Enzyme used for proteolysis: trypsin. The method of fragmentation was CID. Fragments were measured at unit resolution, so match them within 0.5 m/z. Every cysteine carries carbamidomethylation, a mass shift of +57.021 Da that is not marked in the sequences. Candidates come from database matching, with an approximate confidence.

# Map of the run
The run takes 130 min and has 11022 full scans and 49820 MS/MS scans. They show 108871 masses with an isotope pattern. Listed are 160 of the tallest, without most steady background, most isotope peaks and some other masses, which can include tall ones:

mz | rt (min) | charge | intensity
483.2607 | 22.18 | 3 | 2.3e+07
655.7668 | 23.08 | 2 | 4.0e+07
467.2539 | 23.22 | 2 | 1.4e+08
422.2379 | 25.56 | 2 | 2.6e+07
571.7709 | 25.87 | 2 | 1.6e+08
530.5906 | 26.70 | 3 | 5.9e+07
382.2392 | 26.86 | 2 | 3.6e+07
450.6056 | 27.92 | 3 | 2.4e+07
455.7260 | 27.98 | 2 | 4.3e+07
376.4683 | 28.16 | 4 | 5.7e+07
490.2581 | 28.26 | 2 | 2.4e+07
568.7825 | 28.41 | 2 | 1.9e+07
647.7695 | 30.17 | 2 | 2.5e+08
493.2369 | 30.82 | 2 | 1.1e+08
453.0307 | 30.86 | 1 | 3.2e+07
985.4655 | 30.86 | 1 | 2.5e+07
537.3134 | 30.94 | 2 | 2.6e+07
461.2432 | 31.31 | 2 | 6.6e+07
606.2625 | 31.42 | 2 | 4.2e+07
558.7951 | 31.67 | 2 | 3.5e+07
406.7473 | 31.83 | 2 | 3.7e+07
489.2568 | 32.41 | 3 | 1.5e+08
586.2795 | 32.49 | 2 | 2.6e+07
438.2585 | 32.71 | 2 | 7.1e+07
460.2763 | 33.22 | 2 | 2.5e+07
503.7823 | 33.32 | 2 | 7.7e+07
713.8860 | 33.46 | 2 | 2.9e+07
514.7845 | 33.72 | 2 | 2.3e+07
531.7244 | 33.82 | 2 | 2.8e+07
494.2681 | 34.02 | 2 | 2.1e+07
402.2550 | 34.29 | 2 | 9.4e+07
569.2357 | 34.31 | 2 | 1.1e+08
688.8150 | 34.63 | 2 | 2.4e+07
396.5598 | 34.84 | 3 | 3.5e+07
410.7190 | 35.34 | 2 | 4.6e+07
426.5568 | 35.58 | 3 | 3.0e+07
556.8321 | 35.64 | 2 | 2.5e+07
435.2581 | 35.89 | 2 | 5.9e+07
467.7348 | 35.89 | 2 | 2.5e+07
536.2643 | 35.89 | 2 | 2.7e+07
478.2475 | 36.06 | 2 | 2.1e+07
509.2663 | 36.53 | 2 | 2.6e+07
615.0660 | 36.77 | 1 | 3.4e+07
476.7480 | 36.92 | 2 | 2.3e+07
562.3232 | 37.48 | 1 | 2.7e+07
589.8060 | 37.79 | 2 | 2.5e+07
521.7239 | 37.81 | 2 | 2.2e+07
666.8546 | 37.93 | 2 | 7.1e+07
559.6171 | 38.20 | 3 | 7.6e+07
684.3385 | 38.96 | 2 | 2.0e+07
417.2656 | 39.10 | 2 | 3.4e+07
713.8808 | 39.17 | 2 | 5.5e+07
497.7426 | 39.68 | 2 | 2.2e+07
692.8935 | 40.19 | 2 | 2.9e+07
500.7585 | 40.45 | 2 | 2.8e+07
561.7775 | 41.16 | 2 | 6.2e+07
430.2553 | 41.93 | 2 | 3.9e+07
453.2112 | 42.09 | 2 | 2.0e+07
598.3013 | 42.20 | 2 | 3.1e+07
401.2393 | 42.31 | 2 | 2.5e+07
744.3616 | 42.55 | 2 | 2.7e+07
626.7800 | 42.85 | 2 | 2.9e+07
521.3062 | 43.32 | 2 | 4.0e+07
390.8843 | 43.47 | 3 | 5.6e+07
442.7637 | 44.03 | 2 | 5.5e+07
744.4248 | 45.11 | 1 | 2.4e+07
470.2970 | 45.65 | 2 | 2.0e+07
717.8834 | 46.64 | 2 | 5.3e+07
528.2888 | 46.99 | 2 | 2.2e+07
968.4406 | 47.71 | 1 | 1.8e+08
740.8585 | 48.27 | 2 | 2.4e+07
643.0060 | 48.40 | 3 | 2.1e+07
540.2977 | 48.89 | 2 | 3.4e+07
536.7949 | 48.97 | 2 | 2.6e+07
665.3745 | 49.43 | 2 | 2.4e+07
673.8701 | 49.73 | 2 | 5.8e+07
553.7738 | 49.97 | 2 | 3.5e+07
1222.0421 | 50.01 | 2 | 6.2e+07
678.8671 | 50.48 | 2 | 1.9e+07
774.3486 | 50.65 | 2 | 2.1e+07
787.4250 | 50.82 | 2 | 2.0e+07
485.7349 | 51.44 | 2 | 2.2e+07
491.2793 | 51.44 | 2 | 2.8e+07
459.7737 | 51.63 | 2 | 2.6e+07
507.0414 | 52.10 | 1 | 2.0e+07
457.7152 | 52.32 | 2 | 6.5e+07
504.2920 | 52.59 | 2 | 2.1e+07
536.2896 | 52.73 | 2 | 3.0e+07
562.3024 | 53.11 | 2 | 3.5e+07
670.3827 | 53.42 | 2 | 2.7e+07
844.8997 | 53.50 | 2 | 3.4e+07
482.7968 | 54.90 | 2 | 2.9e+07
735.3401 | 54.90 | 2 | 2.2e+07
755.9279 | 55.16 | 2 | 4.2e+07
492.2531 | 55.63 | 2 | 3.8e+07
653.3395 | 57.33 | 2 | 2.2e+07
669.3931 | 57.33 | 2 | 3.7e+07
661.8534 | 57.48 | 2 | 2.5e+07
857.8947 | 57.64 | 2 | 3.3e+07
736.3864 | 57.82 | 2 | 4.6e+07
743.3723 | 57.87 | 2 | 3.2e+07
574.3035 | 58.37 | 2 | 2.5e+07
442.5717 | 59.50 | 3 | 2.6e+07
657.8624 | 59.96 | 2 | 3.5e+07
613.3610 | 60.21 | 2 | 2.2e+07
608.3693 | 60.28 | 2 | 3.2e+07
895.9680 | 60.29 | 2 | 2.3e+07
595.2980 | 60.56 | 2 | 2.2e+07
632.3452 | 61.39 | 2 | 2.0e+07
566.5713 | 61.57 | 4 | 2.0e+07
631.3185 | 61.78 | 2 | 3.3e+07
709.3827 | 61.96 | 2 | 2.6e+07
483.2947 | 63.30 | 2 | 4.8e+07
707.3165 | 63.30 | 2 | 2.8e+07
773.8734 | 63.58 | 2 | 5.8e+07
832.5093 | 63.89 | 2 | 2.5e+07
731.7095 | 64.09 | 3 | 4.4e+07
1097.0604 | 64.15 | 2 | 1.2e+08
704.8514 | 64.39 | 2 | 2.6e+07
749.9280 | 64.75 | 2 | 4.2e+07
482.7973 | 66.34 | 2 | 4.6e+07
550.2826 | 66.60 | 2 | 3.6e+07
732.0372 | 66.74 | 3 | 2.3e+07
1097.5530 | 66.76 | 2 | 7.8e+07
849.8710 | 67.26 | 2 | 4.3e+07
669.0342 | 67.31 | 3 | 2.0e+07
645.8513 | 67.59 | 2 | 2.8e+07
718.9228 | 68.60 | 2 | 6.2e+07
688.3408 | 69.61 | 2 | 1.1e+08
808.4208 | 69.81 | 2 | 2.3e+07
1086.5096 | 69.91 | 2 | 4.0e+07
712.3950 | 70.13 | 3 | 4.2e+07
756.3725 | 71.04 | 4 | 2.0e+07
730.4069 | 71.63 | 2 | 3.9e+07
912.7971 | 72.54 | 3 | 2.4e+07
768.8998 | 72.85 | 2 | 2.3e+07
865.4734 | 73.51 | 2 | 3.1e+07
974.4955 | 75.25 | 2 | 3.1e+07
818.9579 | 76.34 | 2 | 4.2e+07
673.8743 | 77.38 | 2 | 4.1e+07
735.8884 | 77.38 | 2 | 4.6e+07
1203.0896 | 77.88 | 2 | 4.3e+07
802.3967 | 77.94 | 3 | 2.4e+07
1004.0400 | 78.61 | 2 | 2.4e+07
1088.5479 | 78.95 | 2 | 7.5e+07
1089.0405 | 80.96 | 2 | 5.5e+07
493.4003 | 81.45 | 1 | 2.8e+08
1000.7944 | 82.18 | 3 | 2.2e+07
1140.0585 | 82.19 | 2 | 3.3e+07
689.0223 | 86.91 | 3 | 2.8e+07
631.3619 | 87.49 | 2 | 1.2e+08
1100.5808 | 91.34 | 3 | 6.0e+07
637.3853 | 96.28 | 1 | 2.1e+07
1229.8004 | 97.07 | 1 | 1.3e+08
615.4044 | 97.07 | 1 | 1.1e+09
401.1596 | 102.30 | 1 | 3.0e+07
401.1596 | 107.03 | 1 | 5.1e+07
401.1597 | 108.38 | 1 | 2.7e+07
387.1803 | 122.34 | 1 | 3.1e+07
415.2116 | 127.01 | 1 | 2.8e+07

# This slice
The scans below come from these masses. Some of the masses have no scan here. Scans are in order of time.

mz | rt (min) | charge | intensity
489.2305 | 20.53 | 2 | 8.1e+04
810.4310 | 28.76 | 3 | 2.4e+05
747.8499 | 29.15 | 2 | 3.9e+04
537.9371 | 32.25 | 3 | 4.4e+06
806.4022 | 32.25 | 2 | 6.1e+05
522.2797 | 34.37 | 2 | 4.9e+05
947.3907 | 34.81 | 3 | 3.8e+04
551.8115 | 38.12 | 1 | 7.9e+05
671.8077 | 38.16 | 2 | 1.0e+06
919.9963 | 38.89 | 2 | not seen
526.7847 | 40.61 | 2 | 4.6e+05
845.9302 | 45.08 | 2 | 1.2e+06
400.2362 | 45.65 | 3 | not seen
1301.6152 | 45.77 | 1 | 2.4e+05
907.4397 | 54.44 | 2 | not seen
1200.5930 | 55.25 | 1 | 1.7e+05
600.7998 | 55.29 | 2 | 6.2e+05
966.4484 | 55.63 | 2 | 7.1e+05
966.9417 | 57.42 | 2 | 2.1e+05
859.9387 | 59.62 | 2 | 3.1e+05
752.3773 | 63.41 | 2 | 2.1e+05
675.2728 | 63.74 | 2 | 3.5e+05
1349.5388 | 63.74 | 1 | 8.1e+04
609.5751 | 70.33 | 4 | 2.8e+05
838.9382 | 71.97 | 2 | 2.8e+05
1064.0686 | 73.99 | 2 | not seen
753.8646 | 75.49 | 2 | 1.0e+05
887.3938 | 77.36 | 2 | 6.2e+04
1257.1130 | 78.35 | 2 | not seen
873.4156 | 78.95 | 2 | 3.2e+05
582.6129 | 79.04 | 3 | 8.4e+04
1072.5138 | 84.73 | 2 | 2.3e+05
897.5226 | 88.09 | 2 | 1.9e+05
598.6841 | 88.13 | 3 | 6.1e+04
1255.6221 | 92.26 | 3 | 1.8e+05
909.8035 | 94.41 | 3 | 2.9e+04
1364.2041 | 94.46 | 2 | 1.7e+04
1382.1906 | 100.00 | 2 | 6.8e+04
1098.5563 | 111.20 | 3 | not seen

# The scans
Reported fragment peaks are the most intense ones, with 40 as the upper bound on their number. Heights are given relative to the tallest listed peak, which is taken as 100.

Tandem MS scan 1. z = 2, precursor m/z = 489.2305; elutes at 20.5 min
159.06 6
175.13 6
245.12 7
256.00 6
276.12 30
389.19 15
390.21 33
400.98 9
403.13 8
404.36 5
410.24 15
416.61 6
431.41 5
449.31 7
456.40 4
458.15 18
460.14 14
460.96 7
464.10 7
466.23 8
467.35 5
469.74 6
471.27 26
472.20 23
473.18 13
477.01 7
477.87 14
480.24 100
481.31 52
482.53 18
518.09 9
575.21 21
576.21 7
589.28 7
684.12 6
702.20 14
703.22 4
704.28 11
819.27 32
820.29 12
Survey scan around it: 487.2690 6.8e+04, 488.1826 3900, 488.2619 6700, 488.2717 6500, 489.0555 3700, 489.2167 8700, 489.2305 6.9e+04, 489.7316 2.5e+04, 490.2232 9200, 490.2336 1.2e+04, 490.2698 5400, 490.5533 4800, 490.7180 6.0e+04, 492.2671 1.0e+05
Identified fragments:
ion	m/z
y1	175.13
y2	276.12
y3	389.19
y4	460.14
y5	575.21
y6	704.28
y7	819.27
y7^2+	410.24
b2	159.06
b4	403.13
b5	518.09
b6	589.28
b7	702.20
b3-H2O	256.00
b7-H2O	684.12
parent-H2O^2+	480.24
y5 iso1	576.21
b7 iso1	703.22
y7 iso1	820.29
Match: GTDEDALTR, probability 99%

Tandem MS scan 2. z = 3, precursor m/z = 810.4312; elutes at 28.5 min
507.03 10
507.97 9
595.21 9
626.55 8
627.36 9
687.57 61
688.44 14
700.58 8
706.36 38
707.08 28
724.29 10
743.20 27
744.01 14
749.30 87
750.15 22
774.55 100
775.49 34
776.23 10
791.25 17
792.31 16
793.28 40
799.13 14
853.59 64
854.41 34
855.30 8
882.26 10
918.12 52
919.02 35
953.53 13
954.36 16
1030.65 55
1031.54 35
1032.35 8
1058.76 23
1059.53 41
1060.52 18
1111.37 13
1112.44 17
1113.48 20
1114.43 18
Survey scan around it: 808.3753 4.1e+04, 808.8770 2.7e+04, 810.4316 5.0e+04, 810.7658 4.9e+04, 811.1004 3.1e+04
Identified fragments:
ion	m/z
y10^2+	507.03
y13^2+	626.55
y16^2+	774.55
y18^2+	853.59
y19^2+	918.12
y20^2+	953.53
y22^2+	1030.65
y22^3+	687.57
y23^2+	1059.53
y24^3+	749.30
b7	595.21
b8	724.29
b10	882.26
b8-H2O or y23^3+	706.36
Match: LAQGPGAESAPAQPAAAAAPKPQTTK, probability 90%

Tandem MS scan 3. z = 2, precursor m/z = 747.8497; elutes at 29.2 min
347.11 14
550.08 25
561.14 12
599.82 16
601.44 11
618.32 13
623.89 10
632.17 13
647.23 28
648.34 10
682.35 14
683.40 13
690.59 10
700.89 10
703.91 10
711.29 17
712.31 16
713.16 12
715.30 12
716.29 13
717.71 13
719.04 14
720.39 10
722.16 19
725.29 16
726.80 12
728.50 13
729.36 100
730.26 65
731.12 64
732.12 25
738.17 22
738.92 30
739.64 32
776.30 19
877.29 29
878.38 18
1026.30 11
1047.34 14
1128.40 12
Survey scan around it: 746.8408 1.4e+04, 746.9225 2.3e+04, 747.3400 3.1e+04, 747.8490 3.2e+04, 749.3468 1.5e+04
Identified fragments:
ion	m/z
y6	647.23
y7	776.30
y8	877.29
y10	1047.34
b7	618.32
b8	719.04
b12-H2O	1128.40
parent-H2O^2+	738.92
parent-NH3^2+	739.64
y6 iso1	648.34
y8 iso1	878.38
Match: SSDASGLTEGQIDSK, probability 90%

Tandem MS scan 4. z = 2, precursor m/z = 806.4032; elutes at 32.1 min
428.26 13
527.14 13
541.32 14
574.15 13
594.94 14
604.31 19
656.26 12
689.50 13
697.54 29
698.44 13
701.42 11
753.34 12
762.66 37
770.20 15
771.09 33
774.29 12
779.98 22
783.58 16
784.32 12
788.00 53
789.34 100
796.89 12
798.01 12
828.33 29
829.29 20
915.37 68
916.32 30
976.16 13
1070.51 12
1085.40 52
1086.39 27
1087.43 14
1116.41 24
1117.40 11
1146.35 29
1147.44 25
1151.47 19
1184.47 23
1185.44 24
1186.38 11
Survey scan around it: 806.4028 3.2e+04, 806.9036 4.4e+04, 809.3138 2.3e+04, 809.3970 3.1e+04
Identified fragments:
ion	m/z
y5	541.32
y6	656.26
y8	828.33
y9	915.37
y11	1085.40
y12	1184.47
b5	428.26
b6	527.14
b9	784.32
y7-H2O	753.34
y16^2+ or y7	771.09
y9 iso1	916.32
y11 iso1	1086.39
Match: AGAEVVGISGDDVASHK, probability 90%

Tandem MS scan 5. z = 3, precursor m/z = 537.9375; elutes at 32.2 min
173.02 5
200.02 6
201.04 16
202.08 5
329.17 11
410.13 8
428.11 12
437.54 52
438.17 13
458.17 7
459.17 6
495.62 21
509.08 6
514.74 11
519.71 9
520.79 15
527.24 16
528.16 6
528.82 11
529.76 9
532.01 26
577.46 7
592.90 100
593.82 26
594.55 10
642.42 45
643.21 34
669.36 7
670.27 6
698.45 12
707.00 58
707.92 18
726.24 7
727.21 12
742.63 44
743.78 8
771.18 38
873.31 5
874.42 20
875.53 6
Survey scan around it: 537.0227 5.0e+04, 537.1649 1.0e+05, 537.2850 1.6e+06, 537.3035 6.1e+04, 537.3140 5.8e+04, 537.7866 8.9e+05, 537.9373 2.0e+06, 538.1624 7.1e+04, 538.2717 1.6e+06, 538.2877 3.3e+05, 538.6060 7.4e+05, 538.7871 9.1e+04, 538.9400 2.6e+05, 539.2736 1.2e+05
Identified fragments:
ion	m/z
y9^2+	458.17
y10^2+	514.74
y12^2+	592.90
y13^2+	642.42
y14^2+	707.00
y15^2+	742.63
b3	200.02
b4	329.17
b5	428.11
b6	527.24
b5-H2O	410.13
b6-H2O	509.08
y7 or y16^2+	771.18
parent-H2O^3+	532.01
b6 iso1	528.16
Match: AGAEVVGISGDDVASHK, probability 99%

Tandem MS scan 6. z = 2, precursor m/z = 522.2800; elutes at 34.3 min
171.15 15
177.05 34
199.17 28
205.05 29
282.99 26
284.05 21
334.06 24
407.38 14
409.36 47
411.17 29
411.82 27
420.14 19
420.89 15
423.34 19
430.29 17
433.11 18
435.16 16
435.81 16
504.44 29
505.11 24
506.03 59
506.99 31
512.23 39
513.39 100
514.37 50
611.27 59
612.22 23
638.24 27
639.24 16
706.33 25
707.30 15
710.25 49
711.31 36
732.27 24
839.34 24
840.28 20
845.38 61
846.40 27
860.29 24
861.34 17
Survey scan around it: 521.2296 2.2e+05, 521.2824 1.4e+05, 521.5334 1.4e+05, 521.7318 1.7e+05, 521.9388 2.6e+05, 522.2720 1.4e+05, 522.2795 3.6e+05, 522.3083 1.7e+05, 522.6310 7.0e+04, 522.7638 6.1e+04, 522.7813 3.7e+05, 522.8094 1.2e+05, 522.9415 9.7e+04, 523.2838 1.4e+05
Identified fragments:
ion	m/z
y4	512.23
y5	611.27
y6	710.25
y7	839.34
y7^2+	420.14
b2	205.05
b3	334.06
b4	433.11
a2	177.05
parent-H2O^2+	513.39
y5 iso1	612.22
Match: GFEVVDHIK, probability 98%

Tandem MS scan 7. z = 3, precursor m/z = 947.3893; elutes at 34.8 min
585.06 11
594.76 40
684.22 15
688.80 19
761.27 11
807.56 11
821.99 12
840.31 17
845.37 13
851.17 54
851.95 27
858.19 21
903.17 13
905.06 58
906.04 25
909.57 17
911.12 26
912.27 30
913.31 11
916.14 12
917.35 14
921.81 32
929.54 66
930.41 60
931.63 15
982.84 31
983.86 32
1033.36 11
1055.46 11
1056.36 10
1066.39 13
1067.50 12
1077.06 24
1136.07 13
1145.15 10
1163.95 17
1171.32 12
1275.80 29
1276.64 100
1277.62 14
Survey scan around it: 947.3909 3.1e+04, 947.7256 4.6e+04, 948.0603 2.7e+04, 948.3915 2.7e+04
Identified fragments:
ion	m/z
y6	684.22
y18^2+	905.06
y20^2+	982.84
y21^3+	688.80
y26^3+	851.17
b18-H2O^2+	840.31
Match: ECPESSSVGVGGGGGGCYNCGQPGHFAR, probability 60%

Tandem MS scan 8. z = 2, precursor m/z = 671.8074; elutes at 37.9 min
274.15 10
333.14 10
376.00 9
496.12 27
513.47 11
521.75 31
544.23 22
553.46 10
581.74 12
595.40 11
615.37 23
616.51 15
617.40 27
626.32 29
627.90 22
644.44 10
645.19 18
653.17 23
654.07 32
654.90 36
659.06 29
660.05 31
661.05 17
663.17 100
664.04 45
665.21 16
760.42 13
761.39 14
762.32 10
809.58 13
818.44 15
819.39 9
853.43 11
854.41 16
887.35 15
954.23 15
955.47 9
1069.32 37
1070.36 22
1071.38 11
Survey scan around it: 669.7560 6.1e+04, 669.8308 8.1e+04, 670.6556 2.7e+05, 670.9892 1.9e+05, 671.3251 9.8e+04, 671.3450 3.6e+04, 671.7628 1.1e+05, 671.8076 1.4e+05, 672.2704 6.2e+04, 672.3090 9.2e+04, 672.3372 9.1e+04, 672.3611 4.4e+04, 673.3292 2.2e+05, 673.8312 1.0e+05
Identified fragments:
ion	m/z
y2	333.14
y3	496.12
y4	595.40
y7	853.43
y8	954.23
y9	1069.32
y10^2+	615.37
b2	274.15
y9 iso1	1070.36
Match: LCDTGNSVYWK, probability 99%

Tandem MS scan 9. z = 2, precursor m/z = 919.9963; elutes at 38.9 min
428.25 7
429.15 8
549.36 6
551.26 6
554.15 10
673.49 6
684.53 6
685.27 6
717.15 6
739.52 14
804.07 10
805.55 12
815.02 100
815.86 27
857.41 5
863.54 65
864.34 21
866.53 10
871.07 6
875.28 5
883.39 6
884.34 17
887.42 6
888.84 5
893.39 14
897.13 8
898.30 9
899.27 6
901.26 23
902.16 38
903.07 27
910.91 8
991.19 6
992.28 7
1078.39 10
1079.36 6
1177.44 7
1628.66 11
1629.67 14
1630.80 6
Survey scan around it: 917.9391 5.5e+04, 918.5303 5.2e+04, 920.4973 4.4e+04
Identified fragments:
ion	m/z
y11	991.19
y12	1078.39
y13	1177.44
y18	1628.66
y18^2+	815.02
y19^2+	863.54
b10-H2O	887.42
parent-H2O^2+	910.91
y12 iso1	1079.36
y18 iso1	1629.67
Match: IPPPSAVVSGPTATTAASSK, probability 90%

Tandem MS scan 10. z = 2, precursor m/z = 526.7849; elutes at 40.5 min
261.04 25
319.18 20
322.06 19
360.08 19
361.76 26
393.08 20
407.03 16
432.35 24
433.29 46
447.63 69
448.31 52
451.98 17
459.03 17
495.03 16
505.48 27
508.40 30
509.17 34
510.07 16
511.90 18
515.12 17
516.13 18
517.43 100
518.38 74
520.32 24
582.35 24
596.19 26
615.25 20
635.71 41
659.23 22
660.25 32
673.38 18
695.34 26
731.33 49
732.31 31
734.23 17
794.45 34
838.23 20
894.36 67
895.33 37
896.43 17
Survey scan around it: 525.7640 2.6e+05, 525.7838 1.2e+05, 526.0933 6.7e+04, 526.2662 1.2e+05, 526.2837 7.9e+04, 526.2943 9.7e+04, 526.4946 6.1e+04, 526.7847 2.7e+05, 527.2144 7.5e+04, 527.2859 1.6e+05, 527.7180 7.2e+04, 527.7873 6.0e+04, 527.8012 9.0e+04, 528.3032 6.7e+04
Identified fragments:
ion	m/z
y3	319.18
y4	432.35
y6	660.25
y7	731.33
y8	894.36
y8^2+	447.63
b3	322.06
b4	393.08
b7	734.23
parent-H2O^2+	517.43
y8 iso1	895.33
Match: SAYADLIATK, probability 99%

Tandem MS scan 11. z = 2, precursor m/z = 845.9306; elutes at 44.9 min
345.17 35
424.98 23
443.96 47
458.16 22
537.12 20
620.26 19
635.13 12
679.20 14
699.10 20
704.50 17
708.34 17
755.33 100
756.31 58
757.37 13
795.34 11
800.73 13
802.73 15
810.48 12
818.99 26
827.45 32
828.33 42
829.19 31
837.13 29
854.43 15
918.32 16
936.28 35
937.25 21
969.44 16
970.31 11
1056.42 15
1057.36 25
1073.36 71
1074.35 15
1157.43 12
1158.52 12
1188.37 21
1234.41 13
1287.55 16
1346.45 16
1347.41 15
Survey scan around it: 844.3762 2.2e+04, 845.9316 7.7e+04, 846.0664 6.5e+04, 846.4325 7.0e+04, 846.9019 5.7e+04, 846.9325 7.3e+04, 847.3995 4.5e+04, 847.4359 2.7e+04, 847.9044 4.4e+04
Identified fragments:
ion	m/z
y3	345.17
y4	458.16
y7	755.33
y8	854.43
y9	969.44
y10	1056.42
y11	1157.43
b5	635.13
b8	936.28
b12	1346.45
b8-H2O	918.32
y7 iso1	756.31
b8 iso1	937.25
y9 iso1	970.31
b12 iso1	1347.41
Match: YLQETSDVPAELPTK, probability 99%

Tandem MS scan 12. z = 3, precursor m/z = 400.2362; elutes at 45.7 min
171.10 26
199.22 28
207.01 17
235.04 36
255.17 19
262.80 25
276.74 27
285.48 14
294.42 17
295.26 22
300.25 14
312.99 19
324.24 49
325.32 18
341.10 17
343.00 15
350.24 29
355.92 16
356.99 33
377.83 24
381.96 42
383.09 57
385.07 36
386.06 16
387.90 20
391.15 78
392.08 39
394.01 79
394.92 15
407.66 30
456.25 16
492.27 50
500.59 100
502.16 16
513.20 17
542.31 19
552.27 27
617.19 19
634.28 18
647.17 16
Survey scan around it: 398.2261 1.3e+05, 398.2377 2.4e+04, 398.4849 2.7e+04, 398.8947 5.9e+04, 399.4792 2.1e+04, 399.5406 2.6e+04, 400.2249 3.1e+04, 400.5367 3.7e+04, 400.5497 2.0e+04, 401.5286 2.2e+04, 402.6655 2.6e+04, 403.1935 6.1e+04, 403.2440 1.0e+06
Identified fragments:
ion	m/z
y3	385.07
y5	647.17
y5^2+	324.24
b6	552.27
b6^2+	276.74
b7^2+	350.24
b8^2+	407.66
b9^2+	456.25
Match: GKGPVIFDPLR, probability 65%

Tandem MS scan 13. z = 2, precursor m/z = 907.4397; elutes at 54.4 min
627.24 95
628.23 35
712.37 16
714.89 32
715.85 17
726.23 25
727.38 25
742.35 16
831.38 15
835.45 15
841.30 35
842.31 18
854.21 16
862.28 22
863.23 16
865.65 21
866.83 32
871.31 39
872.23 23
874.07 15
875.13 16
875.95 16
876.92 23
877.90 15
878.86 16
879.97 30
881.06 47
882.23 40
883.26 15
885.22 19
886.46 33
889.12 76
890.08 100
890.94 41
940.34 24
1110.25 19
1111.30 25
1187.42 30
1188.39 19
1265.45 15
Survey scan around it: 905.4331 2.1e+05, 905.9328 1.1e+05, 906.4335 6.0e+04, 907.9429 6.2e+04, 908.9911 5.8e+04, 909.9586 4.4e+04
Identified fragments:
ion	m/z
y6	627.24
y7	726.23
y8	841.30
y9	940.34
b11	1187.42
y6 iso1	628.23
y8 iso1	842.31
b11 iso1	1188.39
Match: MTDLEGNIVDVPNPSGR, probability 70%

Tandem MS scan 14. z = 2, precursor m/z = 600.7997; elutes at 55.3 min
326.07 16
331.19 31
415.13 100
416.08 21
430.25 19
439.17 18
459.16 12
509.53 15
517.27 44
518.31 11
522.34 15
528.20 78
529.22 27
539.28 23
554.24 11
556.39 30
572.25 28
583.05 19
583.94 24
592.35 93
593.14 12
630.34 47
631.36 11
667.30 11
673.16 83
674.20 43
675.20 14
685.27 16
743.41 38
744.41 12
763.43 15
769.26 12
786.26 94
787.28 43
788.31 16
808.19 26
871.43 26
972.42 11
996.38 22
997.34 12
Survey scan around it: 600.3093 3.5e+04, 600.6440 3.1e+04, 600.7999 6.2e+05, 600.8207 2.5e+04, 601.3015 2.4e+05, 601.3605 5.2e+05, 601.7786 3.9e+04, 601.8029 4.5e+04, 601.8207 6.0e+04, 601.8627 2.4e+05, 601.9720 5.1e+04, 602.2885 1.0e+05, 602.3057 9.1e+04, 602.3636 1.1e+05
Identified fragments:
ion	m/z
y4	415.13
y5	528.20
b6	673.16
b7	786.26
b9	996.38
b7-NH3	769.26
a4	459.16
y4 iso1	416.08
y5 iso1	529.22
b6 iso1	674.20
b7 iso1	787.28
b9 iso1	997.34
Match: IVNCGELPLDA, probability 90%

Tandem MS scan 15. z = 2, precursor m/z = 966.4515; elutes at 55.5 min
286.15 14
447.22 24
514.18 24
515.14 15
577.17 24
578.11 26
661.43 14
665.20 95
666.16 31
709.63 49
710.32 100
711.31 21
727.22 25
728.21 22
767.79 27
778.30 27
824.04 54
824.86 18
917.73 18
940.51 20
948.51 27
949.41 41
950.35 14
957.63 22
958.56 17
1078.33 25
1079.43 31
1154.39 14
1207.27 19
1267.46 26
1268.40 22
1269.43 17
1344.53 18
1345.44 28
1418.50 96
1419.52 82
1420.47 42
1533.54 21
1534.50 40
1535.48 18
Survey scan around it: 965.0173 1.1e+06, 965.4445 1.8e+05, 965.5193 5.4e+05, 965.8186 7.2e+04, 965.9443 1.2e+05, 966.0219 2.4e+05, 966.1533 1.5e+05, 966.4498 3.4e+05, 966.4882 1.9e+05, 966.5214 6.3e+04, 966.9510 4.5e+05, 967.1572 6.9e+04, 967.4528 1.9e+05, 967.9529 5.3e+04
Identified fragments:
ion	m/z
y4	447.22
y5	578.11
y6	665.20
y7	778.30
y10	1078.33
y12^2+	661.43
y13	1418.50
y13^2+	710.32
y14	1533.54
y15^2+	824.04
b2	286.15
b4	514.18
b10	1154.39
b11	1267.46
parent-H2O^2+	957.63
y6 iso1	666.16
b11 iso1	1268.40
y13 iso1	1419.52
Match: VWLDPNEGNEISMANSR, probability 99%

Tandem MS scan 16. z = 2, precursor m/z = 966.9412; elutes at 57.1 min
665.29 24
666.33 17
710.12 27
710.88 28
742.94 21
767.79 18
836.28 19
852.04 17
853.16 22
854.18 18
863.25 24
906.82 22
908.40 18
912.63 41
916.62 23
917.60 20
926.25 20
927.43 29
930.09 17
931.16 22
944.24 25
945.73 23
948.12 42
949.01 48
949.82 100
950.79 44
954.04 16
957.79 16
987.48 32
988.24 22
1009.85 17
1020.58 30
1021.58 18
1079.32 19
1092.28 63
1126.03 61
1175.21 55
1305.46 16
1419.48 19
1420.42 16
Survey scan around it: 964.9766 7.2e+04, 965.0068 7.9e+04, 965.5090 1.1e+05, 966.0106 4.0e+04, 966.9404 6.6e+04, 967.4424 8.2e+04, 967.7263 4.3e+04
Identified fragments: nothing assigned
Match: no confident match

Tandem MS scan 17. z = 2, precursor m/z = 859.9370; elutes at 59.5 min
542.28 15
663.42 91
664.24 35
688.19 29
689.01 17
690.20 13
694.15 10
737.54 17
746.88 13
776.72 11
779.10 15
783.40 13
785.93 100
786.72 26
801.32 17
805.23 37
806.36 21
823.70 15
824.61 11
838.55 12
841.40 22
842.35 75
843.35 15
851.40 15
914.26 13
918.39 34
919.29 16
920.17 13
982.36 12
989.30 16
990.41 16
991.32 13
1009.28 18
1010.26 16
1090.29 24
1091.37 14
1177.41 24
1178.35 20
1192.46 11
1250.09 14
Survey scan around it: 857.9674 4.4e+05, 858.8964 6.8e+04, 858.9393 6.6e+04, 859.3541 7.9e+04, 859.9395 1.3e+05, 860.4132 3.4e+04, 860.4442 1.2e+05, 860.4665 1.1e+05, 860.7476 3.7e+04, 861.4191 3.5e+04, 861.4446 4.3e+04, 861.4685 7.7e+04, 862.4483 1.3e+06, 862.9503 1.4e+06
Identified fragments:
ion	m/z
y6	690.20
y7	805.23
y8	918.39
y9	989.30
y10	1090.29
y11	1177.41
y14^2+	746.88
b5	542.28
b8	801.32
b9	914.26
b8-H2O	783.40
y7 iso1	806.36
y8 iso1	919.29
y10 iso1	1091.37
y11 iso1	1178.35
Match: LLSDLSTAIDEEDVAK, probability 90%

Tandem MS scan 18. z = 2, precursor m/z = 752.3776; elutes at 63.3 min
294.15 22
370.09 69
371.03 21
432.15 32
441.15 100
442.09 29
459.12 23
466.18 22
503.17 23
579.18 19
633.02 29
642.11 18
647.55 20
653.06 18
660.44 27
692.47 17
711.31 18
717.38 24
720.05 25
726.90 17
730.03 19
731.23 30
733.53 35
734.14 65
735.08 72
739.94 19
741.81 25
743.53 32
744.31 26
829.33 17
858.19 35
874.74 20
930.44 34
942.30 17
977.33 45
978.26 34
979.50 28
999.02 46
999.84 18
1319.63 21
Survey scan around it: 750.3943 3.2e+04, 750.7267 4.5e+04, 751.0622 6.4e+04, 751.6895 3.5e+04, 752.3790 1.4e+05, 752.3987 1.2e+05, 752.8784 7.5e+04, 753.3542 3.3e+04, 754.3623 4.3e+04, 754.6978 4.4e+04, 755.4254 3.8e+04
Identified fragments:
ion	m/z
y4	432.15
y5	503.17
y7	731.23
y9	977.33
y13	1319.63
y13^2+	660.44
b7	642.11
parent-H2O^2+	743.53
y9 iso1	978.26
Match: AIDGGLDMDLASGLR, probability 90%

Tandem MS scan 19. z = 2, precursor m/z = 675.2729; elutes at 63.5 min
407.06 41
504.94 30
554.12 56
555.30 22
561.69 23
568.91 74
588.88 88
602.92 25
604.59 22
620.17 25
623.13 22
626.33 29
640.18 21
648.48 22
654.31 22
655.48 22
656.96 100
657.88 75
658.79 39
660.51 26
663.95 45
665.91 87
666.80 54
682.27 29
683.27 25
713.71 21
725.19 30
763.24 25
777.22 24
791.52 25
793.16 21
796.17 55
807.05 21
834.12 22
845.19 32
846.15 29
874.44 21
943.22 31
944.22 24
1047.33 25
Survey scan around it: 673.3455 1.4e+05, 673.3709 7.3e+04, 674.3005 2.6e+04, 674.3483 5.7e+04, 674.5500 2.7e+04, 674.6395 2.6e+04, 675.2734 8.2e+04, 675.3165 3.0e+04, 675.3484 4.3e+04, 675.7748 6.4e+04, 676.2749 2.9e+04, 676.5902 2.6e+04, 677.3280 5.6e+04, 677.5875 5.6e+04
Identified fragments:
ion	m/z
y3	407.06
y4	554.12
y6	682.27
y7	845.19
y9	1047.33
y10^2+	588.88
b4	504.94
b6	725.19
b7	796.17
b8	943.22
parent-H2O^2+	665.91
y4 iso1	555.30
b8 iso1	944.22
Match: (ac)-MESDYGAFMEK, probability 99%

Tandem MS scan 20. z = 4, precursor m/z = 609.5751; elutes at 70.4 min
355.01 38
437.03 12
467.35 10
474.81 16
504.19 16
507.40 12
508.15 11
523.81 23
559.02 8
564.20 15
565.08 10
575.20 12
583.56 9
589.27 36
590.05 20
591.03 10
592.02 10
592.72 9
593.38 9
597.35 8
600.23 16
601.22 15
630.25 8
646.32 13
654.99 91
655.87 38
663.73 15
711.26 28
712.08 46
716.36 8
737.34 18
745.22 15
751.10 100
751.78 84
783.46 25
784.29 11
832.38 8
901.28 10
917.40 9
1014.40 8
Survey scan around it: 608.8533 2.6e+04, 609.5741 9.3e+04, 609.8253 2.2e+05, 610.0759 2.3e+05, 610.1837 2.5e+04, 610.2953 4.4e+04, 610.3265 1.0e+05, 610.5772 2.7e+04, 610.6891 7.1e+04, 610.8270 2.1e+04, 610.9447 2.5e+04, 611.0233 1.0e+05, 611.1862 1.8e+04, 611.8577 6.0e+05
Identified fragments:
ion	m/z
y9^2+	467.35
y10^2+	523.81
y11^2+	589.27
y12^2+	654.99
y12^3+	437.03
y13^3+	474.81
y20^3+	751.10
b8	901.28
b9	1014.40
b10^2+	564.20
b11^2+	630.25
b13^2+	751.78
y13^2+ or b19^3+	711.26
Match: ALSQKEEDILMMLAAHVHLGTK, probability 90%

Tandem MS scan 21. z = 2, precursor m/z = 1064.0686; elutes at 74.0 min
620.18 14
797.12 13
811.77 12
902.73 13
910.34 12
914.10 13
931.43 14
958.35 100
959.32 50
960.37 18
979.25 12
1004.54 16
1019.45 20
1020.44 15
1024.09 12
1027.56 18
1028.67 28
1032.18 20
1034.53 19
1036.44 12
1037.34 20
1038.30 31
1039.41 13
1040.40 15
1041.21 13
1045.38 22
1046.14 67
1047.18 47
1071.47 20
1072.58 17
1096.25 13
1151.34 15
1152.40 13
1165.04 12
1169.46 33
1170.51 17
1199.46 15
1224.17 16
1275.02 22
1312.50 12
Identified fragments:
ion	m/z
y6	620.18
y9	958.35
y10	1071.47
y11	1199.46
y12	1312.50
b11	1169.46
b9-H2O	910.34
y9 iso1	959.32
y10 iso1	1072.58
b11 iso1	1170.51
Match: ETLSLAAELQLPQISSAEAR, probability 90%

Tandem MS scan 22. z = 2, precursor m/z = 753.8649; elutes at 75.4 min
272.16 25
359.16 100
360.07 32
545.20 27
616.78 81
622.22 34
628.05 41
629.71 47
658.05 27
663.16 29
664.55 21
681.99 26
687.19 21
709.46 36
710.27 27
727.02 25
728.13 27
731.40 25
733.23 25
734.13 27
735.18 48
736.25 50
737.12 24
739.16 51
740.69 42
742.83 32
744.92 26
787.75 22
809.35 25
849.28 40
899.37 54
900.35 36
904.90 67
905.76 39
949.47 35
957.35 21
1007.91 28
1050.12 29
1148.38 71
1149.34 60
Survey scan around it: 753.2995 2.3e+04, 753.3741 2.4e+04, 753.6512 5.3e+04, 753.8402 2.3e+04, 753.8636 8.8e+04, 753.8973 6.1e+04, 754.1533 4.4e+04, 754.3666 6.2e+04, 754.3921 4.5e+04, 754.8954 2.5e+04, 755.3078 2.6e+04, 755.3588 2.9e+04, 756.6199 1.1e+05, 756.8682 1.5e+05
Identified fragments:
ion	m/z
y2	272.16
y3	359.16
y6	658.05
y9	957.35
y11^2+	629.71
b6	734.13
b7	849.28
b10	1148.38
parent-H2O^2+	744.92
y3 iso1	360.07
b10 iso1	1149.34
Match: TFWDALDEAVSPR, probability 99%

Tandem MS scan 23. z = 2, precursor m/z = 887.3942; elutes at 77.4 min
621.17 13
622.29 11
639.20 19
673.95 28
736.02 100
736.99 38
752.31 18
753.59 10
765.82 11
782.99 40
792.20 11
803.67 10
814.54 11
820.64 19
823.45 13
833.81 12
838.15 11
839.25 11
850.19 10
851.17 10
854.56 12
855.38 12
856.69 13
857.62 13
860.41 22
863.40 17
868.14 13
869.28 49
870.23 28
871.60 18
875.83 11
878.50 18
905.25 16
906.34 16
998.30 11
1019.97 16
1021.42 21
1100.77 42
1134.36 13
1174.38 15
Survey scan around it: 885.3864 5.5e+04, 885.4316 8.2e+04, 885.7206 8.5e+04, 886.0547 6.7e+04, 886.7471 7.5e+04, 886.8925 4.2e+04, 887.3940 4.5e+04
Identified fragments:
ion	m/z
y5	639.20
y6	752.31
y7	823.45
b10	1021.42
Match: GAFGYGSYFALSMMDR as its M+1 isotope, probability 60%

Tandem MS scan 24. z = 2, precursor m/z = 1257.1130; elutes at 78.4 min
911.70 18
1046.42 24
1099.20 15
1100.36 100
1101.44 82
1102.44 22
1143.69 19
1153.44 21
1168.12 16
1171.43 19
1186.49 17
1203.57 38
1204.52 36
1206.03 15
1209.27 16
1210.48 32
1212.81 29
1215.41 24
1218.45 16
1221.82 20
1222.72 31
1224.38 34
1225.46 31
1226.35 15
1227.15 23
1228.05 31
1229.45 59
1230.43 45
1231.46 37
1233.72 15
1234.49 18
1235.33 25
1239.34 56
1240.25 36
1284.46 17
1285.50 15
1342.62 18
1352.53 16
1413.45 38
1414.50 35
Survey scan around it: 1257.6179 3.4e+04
Identified fragments:
ion	m/z
y10	1100.36
y11	1229.45
y12	1342.62
b10	1171.43
b11	1284.46
b12	1413.45
b10-H2O	1153.44
y10 iso1	1101.44
y11 iso1	1230.43
b11 iso1	1285.50
b12 iso1	1414.50
Match: LDPFFSTVTYLEPGQNTEIEGR, probability 60%

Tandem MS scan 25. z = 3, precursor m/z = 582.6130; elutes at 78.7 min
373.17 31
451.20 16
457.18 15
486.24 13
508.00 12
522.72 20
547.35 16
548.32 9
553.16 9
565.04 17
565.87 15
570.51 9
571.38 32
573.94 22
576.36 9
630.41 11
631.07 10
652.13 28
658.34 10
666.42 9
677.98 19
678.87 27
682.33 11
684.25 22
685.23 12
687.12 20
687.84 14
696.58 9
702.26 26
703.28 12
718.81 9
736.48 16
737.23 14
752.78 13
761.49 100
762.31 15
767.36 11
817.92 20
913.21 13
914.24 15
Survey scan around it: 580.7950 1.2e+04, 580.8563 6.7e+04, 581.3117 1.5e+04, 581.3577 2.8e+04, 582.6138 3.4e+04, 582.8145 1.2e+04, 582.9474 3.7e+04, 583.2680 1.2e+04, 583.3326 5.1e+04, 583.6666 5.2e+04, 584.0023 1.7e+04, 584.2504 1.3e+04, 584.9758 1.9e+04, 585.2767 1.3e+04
Identified fragments:
ion	m/z
y3	373.17
y4	486.24
y6	702.26
b4	553.16
b5	652.13
b7	913.21
b7^2+	457.18
b8^2+	522.72
b11^2+	687.12
y6-H2O	684.25
b9-H2O^2+	571.38
y6 iso1	703.28
Match: YEEMVNFMDTLVVR, probability 90%

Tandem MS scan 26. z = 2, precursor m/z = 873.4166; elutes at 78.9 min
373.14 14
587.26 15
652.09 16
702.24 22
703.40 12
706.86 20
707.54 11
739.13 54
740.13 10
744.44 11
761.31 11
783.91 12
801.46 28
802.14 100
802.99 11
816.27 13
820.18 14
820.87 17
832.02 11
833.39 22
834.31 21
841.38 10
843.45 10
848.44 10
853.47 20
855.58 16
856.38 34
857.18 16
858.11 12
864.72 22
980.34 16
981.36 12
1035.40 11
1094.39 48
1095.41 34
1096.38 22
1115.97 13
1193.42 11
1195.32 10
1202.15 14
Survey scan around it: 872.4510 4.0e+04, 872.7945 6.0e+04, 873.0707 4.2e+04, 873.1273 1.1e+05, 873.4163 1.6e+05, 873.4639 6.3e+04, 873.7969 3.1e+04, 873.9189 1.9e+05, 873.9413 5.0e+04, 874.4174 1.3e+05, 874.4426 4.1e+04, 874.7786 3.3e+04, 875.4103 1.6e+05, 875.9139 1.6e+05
Same neutral mass as scan 25, in a different charge state and at about the same time. Recurring here: scan 25's b5, y3 and y6.
Identified fragments:
ion	m/z
y3	373.14
y5	587.26
y6	702.24
y7	833.39
y8	980.34
y9	1094.39
y10	1193.42
b5	652.09
y7-NH3	816.27
y6 iso1	703.40
y8 iso1	981.36
y9 iso1	1095.41
Match: YEEMVNFMDTLVVR, probability 99%

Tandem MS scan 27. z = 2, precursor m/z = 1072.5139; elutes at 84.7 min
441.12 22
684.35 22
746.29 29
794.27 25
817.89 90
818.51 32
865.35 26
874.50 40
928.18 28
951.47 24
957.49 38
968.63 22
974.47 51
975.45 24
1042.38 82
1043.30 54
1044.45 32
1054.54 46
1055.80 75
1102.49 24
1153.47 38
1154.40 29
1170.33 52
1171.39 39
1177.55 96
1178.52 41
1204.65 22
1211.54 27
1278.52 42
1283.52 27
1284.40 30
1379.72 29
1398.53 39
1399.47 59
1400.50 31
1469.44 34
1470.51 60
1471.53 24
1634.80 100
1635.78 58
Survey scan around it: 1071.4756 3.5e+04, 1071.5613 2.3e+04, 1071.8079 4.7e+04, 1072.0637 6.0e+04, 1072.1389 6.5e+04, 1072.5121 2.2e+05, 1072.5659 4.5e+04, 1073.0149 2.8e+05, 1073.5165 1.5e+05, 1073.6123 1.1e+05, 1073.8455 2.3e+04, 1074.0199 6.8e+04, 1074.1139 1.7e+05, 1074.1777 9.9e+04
Identified fragments:
ion	m/z
y3	441.12
y5	684.35
y7	928.18
y8	1042.38
y9	1170.33
y10	1283.52
y11	1398.53
y12	1469.44
b7	746.29
b9	974.47
b10	1102.49
b9 iso1	975.45
y8 iso1	1043.30
y9 iso1	1171.39
Match: VFEVSLADLQNDEDQFFK, probability 90%

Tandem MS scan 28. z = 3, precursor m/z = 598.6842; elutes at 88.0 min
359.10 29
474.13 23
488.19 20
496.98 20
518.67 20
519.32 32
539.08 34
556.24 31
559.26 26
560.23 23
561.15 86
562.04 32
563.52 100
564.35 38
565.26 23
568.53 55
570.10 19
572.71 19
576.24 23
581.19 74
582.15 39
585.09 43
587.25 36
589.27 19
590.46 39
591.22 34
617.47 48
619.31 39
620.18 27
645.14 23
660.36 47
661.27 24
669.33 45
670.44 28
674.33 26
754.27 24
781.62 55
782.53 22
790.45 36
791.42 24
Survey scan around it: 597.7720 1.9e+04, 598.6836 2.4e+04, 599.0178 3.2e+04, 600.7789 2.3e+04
Identified fragments:
ion	m/z
y3	359.10
y4	474.13
y5	561.15
y6	674.33
y10^2+	563.52
y14^2+	790.45
b5	556.24
b6	669.33
b9^2+	496.98
b11^2+	617.47
y5 iso1	562.04
Match: TIEVLLPLLQLSDSPR, probability 90%

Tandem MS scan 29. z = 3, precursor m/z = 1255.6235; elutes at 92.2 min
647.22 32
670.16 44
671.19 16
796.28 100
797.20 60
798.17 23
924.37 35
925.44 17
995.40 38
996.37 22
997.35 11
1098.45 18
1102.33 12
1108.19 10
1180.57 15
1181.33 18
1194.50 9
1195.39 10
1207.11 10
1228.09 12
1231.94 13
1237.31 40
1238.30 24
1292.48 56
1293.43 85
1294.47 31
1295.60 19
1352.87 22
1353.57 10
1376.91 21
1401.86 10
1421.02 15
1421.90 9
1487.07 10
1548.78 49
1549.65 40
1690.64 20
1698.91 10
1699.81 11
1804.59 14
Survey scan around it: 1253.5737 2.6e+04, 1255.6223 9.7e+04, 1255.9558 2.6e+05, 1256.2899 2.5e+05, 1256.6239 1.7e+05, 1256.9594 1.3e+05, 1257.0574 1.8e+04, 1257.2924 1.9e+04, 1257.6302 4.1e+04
Identified fragments:
ion	m/z
y8	796.28
y9	924.37
y10	995.40
y12	1195.39
y13	1292.48
b7	670.16
b11	1194.50
b12	1293.43
b21^2+	1180.57
b22^2+	1237.31
b26^2+	1421.02
b32^2+	1698.91
b12^2+ or y13^2+	647.22
b22-H2O^2+ or y23-NH3^2+	1228.09
b7 iso1	671.19
y8 iso1	797.20
y9 iso1	925.44
y10 iso1	996.37
b12 iso1	1294.47
Match: AVEAEGIPYTYVSSNYFASYFLPSLAQPGATTPPR, probability 90%

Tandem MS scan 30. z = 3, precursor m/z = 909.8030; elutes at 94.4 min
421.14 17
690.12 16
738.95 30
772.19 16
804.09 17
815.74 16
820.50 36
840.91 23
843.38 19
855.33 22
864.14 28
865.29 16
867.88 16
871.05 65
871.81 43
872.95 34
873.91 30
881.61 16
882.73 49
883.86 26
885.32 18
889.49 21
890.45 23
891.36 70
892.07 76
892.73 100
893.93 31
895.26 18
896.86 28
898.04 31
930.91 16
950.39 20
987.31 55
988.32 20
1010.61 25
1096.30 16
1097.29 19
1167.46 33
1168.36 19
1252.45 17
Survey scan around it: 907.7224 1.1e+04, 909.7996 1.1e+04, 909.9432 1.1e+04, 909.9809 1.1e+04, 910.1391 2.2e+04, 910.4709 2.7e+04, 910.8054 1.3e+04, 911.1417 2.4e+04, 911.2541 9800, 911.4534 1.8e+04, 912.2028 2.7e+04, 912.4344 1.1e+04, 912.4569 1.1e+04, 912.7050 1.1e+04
Identified fragments:
ion	m/z
y3	421.14
y6	690.12
y8	890.45
y9	987.31
b9	1096.30
b10	1167.46
b13^2+	738.95
b14^2+	820.50
b15^2+	871.05
b18-H2O^2+	1010.61
y9 iso1	988.32
b10 iso1	1168.36
Match: VLVSYIEEYAPIVYTPTVGLVCQN, probability 90%

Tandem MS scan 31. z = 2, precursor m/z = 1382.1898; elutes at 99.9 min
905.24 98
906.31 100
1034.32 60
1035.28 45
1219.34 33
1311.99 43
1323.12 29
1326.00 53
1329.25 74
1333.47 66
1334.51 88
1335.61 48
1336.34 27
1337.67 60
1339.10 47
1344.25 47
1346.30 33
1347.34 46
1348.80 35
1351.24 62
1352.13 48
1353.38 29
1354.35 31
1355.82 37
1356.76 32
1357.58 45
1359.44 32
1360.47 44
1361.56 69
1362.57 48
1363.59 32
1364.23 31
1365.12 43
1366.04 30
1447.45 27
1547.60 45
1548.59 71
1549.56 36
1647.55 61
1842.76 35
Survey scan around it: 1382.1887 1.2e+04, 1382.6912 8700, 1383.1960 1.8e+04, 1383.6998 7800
Identified fragments:
ion	m/z
y8	905.24
y9	1034.32
y12	1333.47
y14	1547.60
y9 iso1	1035.28
Match: NFGTTISPWIVTLDALEPFACDAPK, probability 60%

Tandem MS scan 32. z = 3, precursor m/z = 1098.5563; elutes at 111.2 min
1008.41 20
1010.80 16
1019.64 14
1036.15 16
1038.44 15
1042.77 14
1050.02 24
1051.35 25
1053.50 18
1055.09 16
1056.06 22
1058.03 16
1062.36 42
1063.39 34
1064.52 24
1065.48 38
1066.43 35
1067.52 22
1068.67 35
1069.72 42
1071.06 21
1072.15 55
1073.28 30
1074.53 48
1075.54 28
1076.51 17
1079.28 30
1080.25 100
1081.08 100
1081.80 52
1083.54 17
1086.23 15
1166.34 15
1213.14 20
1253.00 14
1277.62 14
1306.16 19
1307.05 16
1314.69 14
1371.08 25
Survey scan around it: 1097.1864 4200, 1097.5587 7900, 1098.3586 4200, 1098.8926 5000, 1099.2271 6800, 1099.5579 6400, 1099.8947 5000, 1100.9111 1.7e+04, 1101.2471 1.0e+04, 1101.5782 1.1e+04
Identified fragments:
ion	m/z
y23^2+	1213.14
y24^2+	1277.62
y25^2+	1306.16
b12	1065.48
Match: GVAVAGVEGEPVTLTEPVSEAIASAFAAWLSDK plus a sodium ion in place of a proton (+21.982 Da), site not determined, probability 25%

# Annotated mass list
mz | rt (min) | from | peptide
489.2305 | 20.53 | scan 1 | GTDEDALTR
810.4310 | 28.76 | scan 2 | LAQGPGAESAPAQPAAAAAPKPQTTK
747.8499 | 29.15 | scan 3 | SSDASGLTEGQIDSK
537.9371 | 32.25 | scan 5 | AGAEVVGISGDDVASHK
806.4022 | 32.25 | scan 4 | AGAEVVGISGDDVASHK
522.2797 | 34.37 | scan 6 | GFEVVDHIK
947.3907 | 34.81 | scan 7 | ECPESSSVGVGGGGGGCYNCGQPGHFAR (uncertain)
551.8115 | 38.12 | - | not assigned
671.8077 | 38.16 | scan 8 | LCDTGNSVYWK
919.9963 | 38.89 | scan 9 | IPPPSAVVSGPTATTAASSK
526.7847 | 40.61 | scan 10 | SAYADLIATK
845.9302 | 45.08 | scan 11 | YLQETSDVPAELPTK
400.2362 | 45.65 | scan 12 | GKGPVIFDPLR (uncertain)
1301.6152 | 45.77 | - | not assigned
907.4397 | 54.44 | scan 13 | MTDLEGNIVDVPNPSGR (uncertain)
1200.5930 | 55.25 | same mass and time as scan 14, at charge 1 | IVNCGELPLDA
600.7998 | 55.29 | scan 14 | IVNCGELPLDA
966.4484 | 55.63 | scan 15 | VWLDPNEGNEISMANSR
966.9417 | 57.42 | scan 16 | not assigned
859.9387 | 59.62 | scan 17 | LLSDLSTAIDEEDVAK
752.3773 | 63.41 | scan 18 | AIDGGLDMDLASGLR
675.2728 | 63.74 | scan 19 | (ac)-MESDYGAFMEK
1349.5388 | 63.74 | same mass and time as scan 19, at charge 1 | (ac)-MESDYGAFMEK
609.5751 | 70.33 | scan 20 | ALSQKEEDILMMLAAHVHLGTK
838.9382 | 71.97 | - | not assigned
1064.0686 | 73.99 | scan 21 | ETLSLAAELQLPQISSAEAR
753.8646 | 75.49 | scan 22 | TFWDALDEAVSPR
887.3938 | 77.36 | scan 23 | GAFGYGSYFALSMMDR as its M+1 isotope (uncertain)
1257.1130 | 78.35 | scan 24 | LDPFFSTVTYLEPGQNTEIEGR (uncertain)
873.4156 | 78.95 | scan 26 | YEEMVNFMDTLVVR
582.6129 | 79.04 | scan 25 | YEEMVNFMDTLVVR
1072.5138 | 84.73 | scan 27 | VFEVSLADLQNDEDQFFK
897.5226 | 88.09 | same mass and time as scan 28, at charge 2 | TIEVLLPLLQLSDSPR
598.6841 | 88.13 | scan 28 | TIEVLLPLLQLSDSPR
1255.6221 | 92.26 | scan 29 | AVEAEGIPYTYVSSNYFASYFLPSLAQPGATTPPR
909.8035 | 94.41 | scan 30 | VLVSYIEEYAPIVYTPTVGLVCQN
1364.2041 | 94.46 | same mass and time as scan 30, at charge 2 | VLVSYIEEYAPIVYTPTVGLVCQN
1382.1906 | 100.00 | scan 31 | NFGTTISPWIVTLDALEPFACDAPK (uncertain)
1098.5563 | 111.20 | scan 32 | GVAVAGVEGEPVTLTEPVSEAIASAFAAWLSDK with a sodium ion in place of a proton (+21.982 Da) (unlocalised) (only a guess)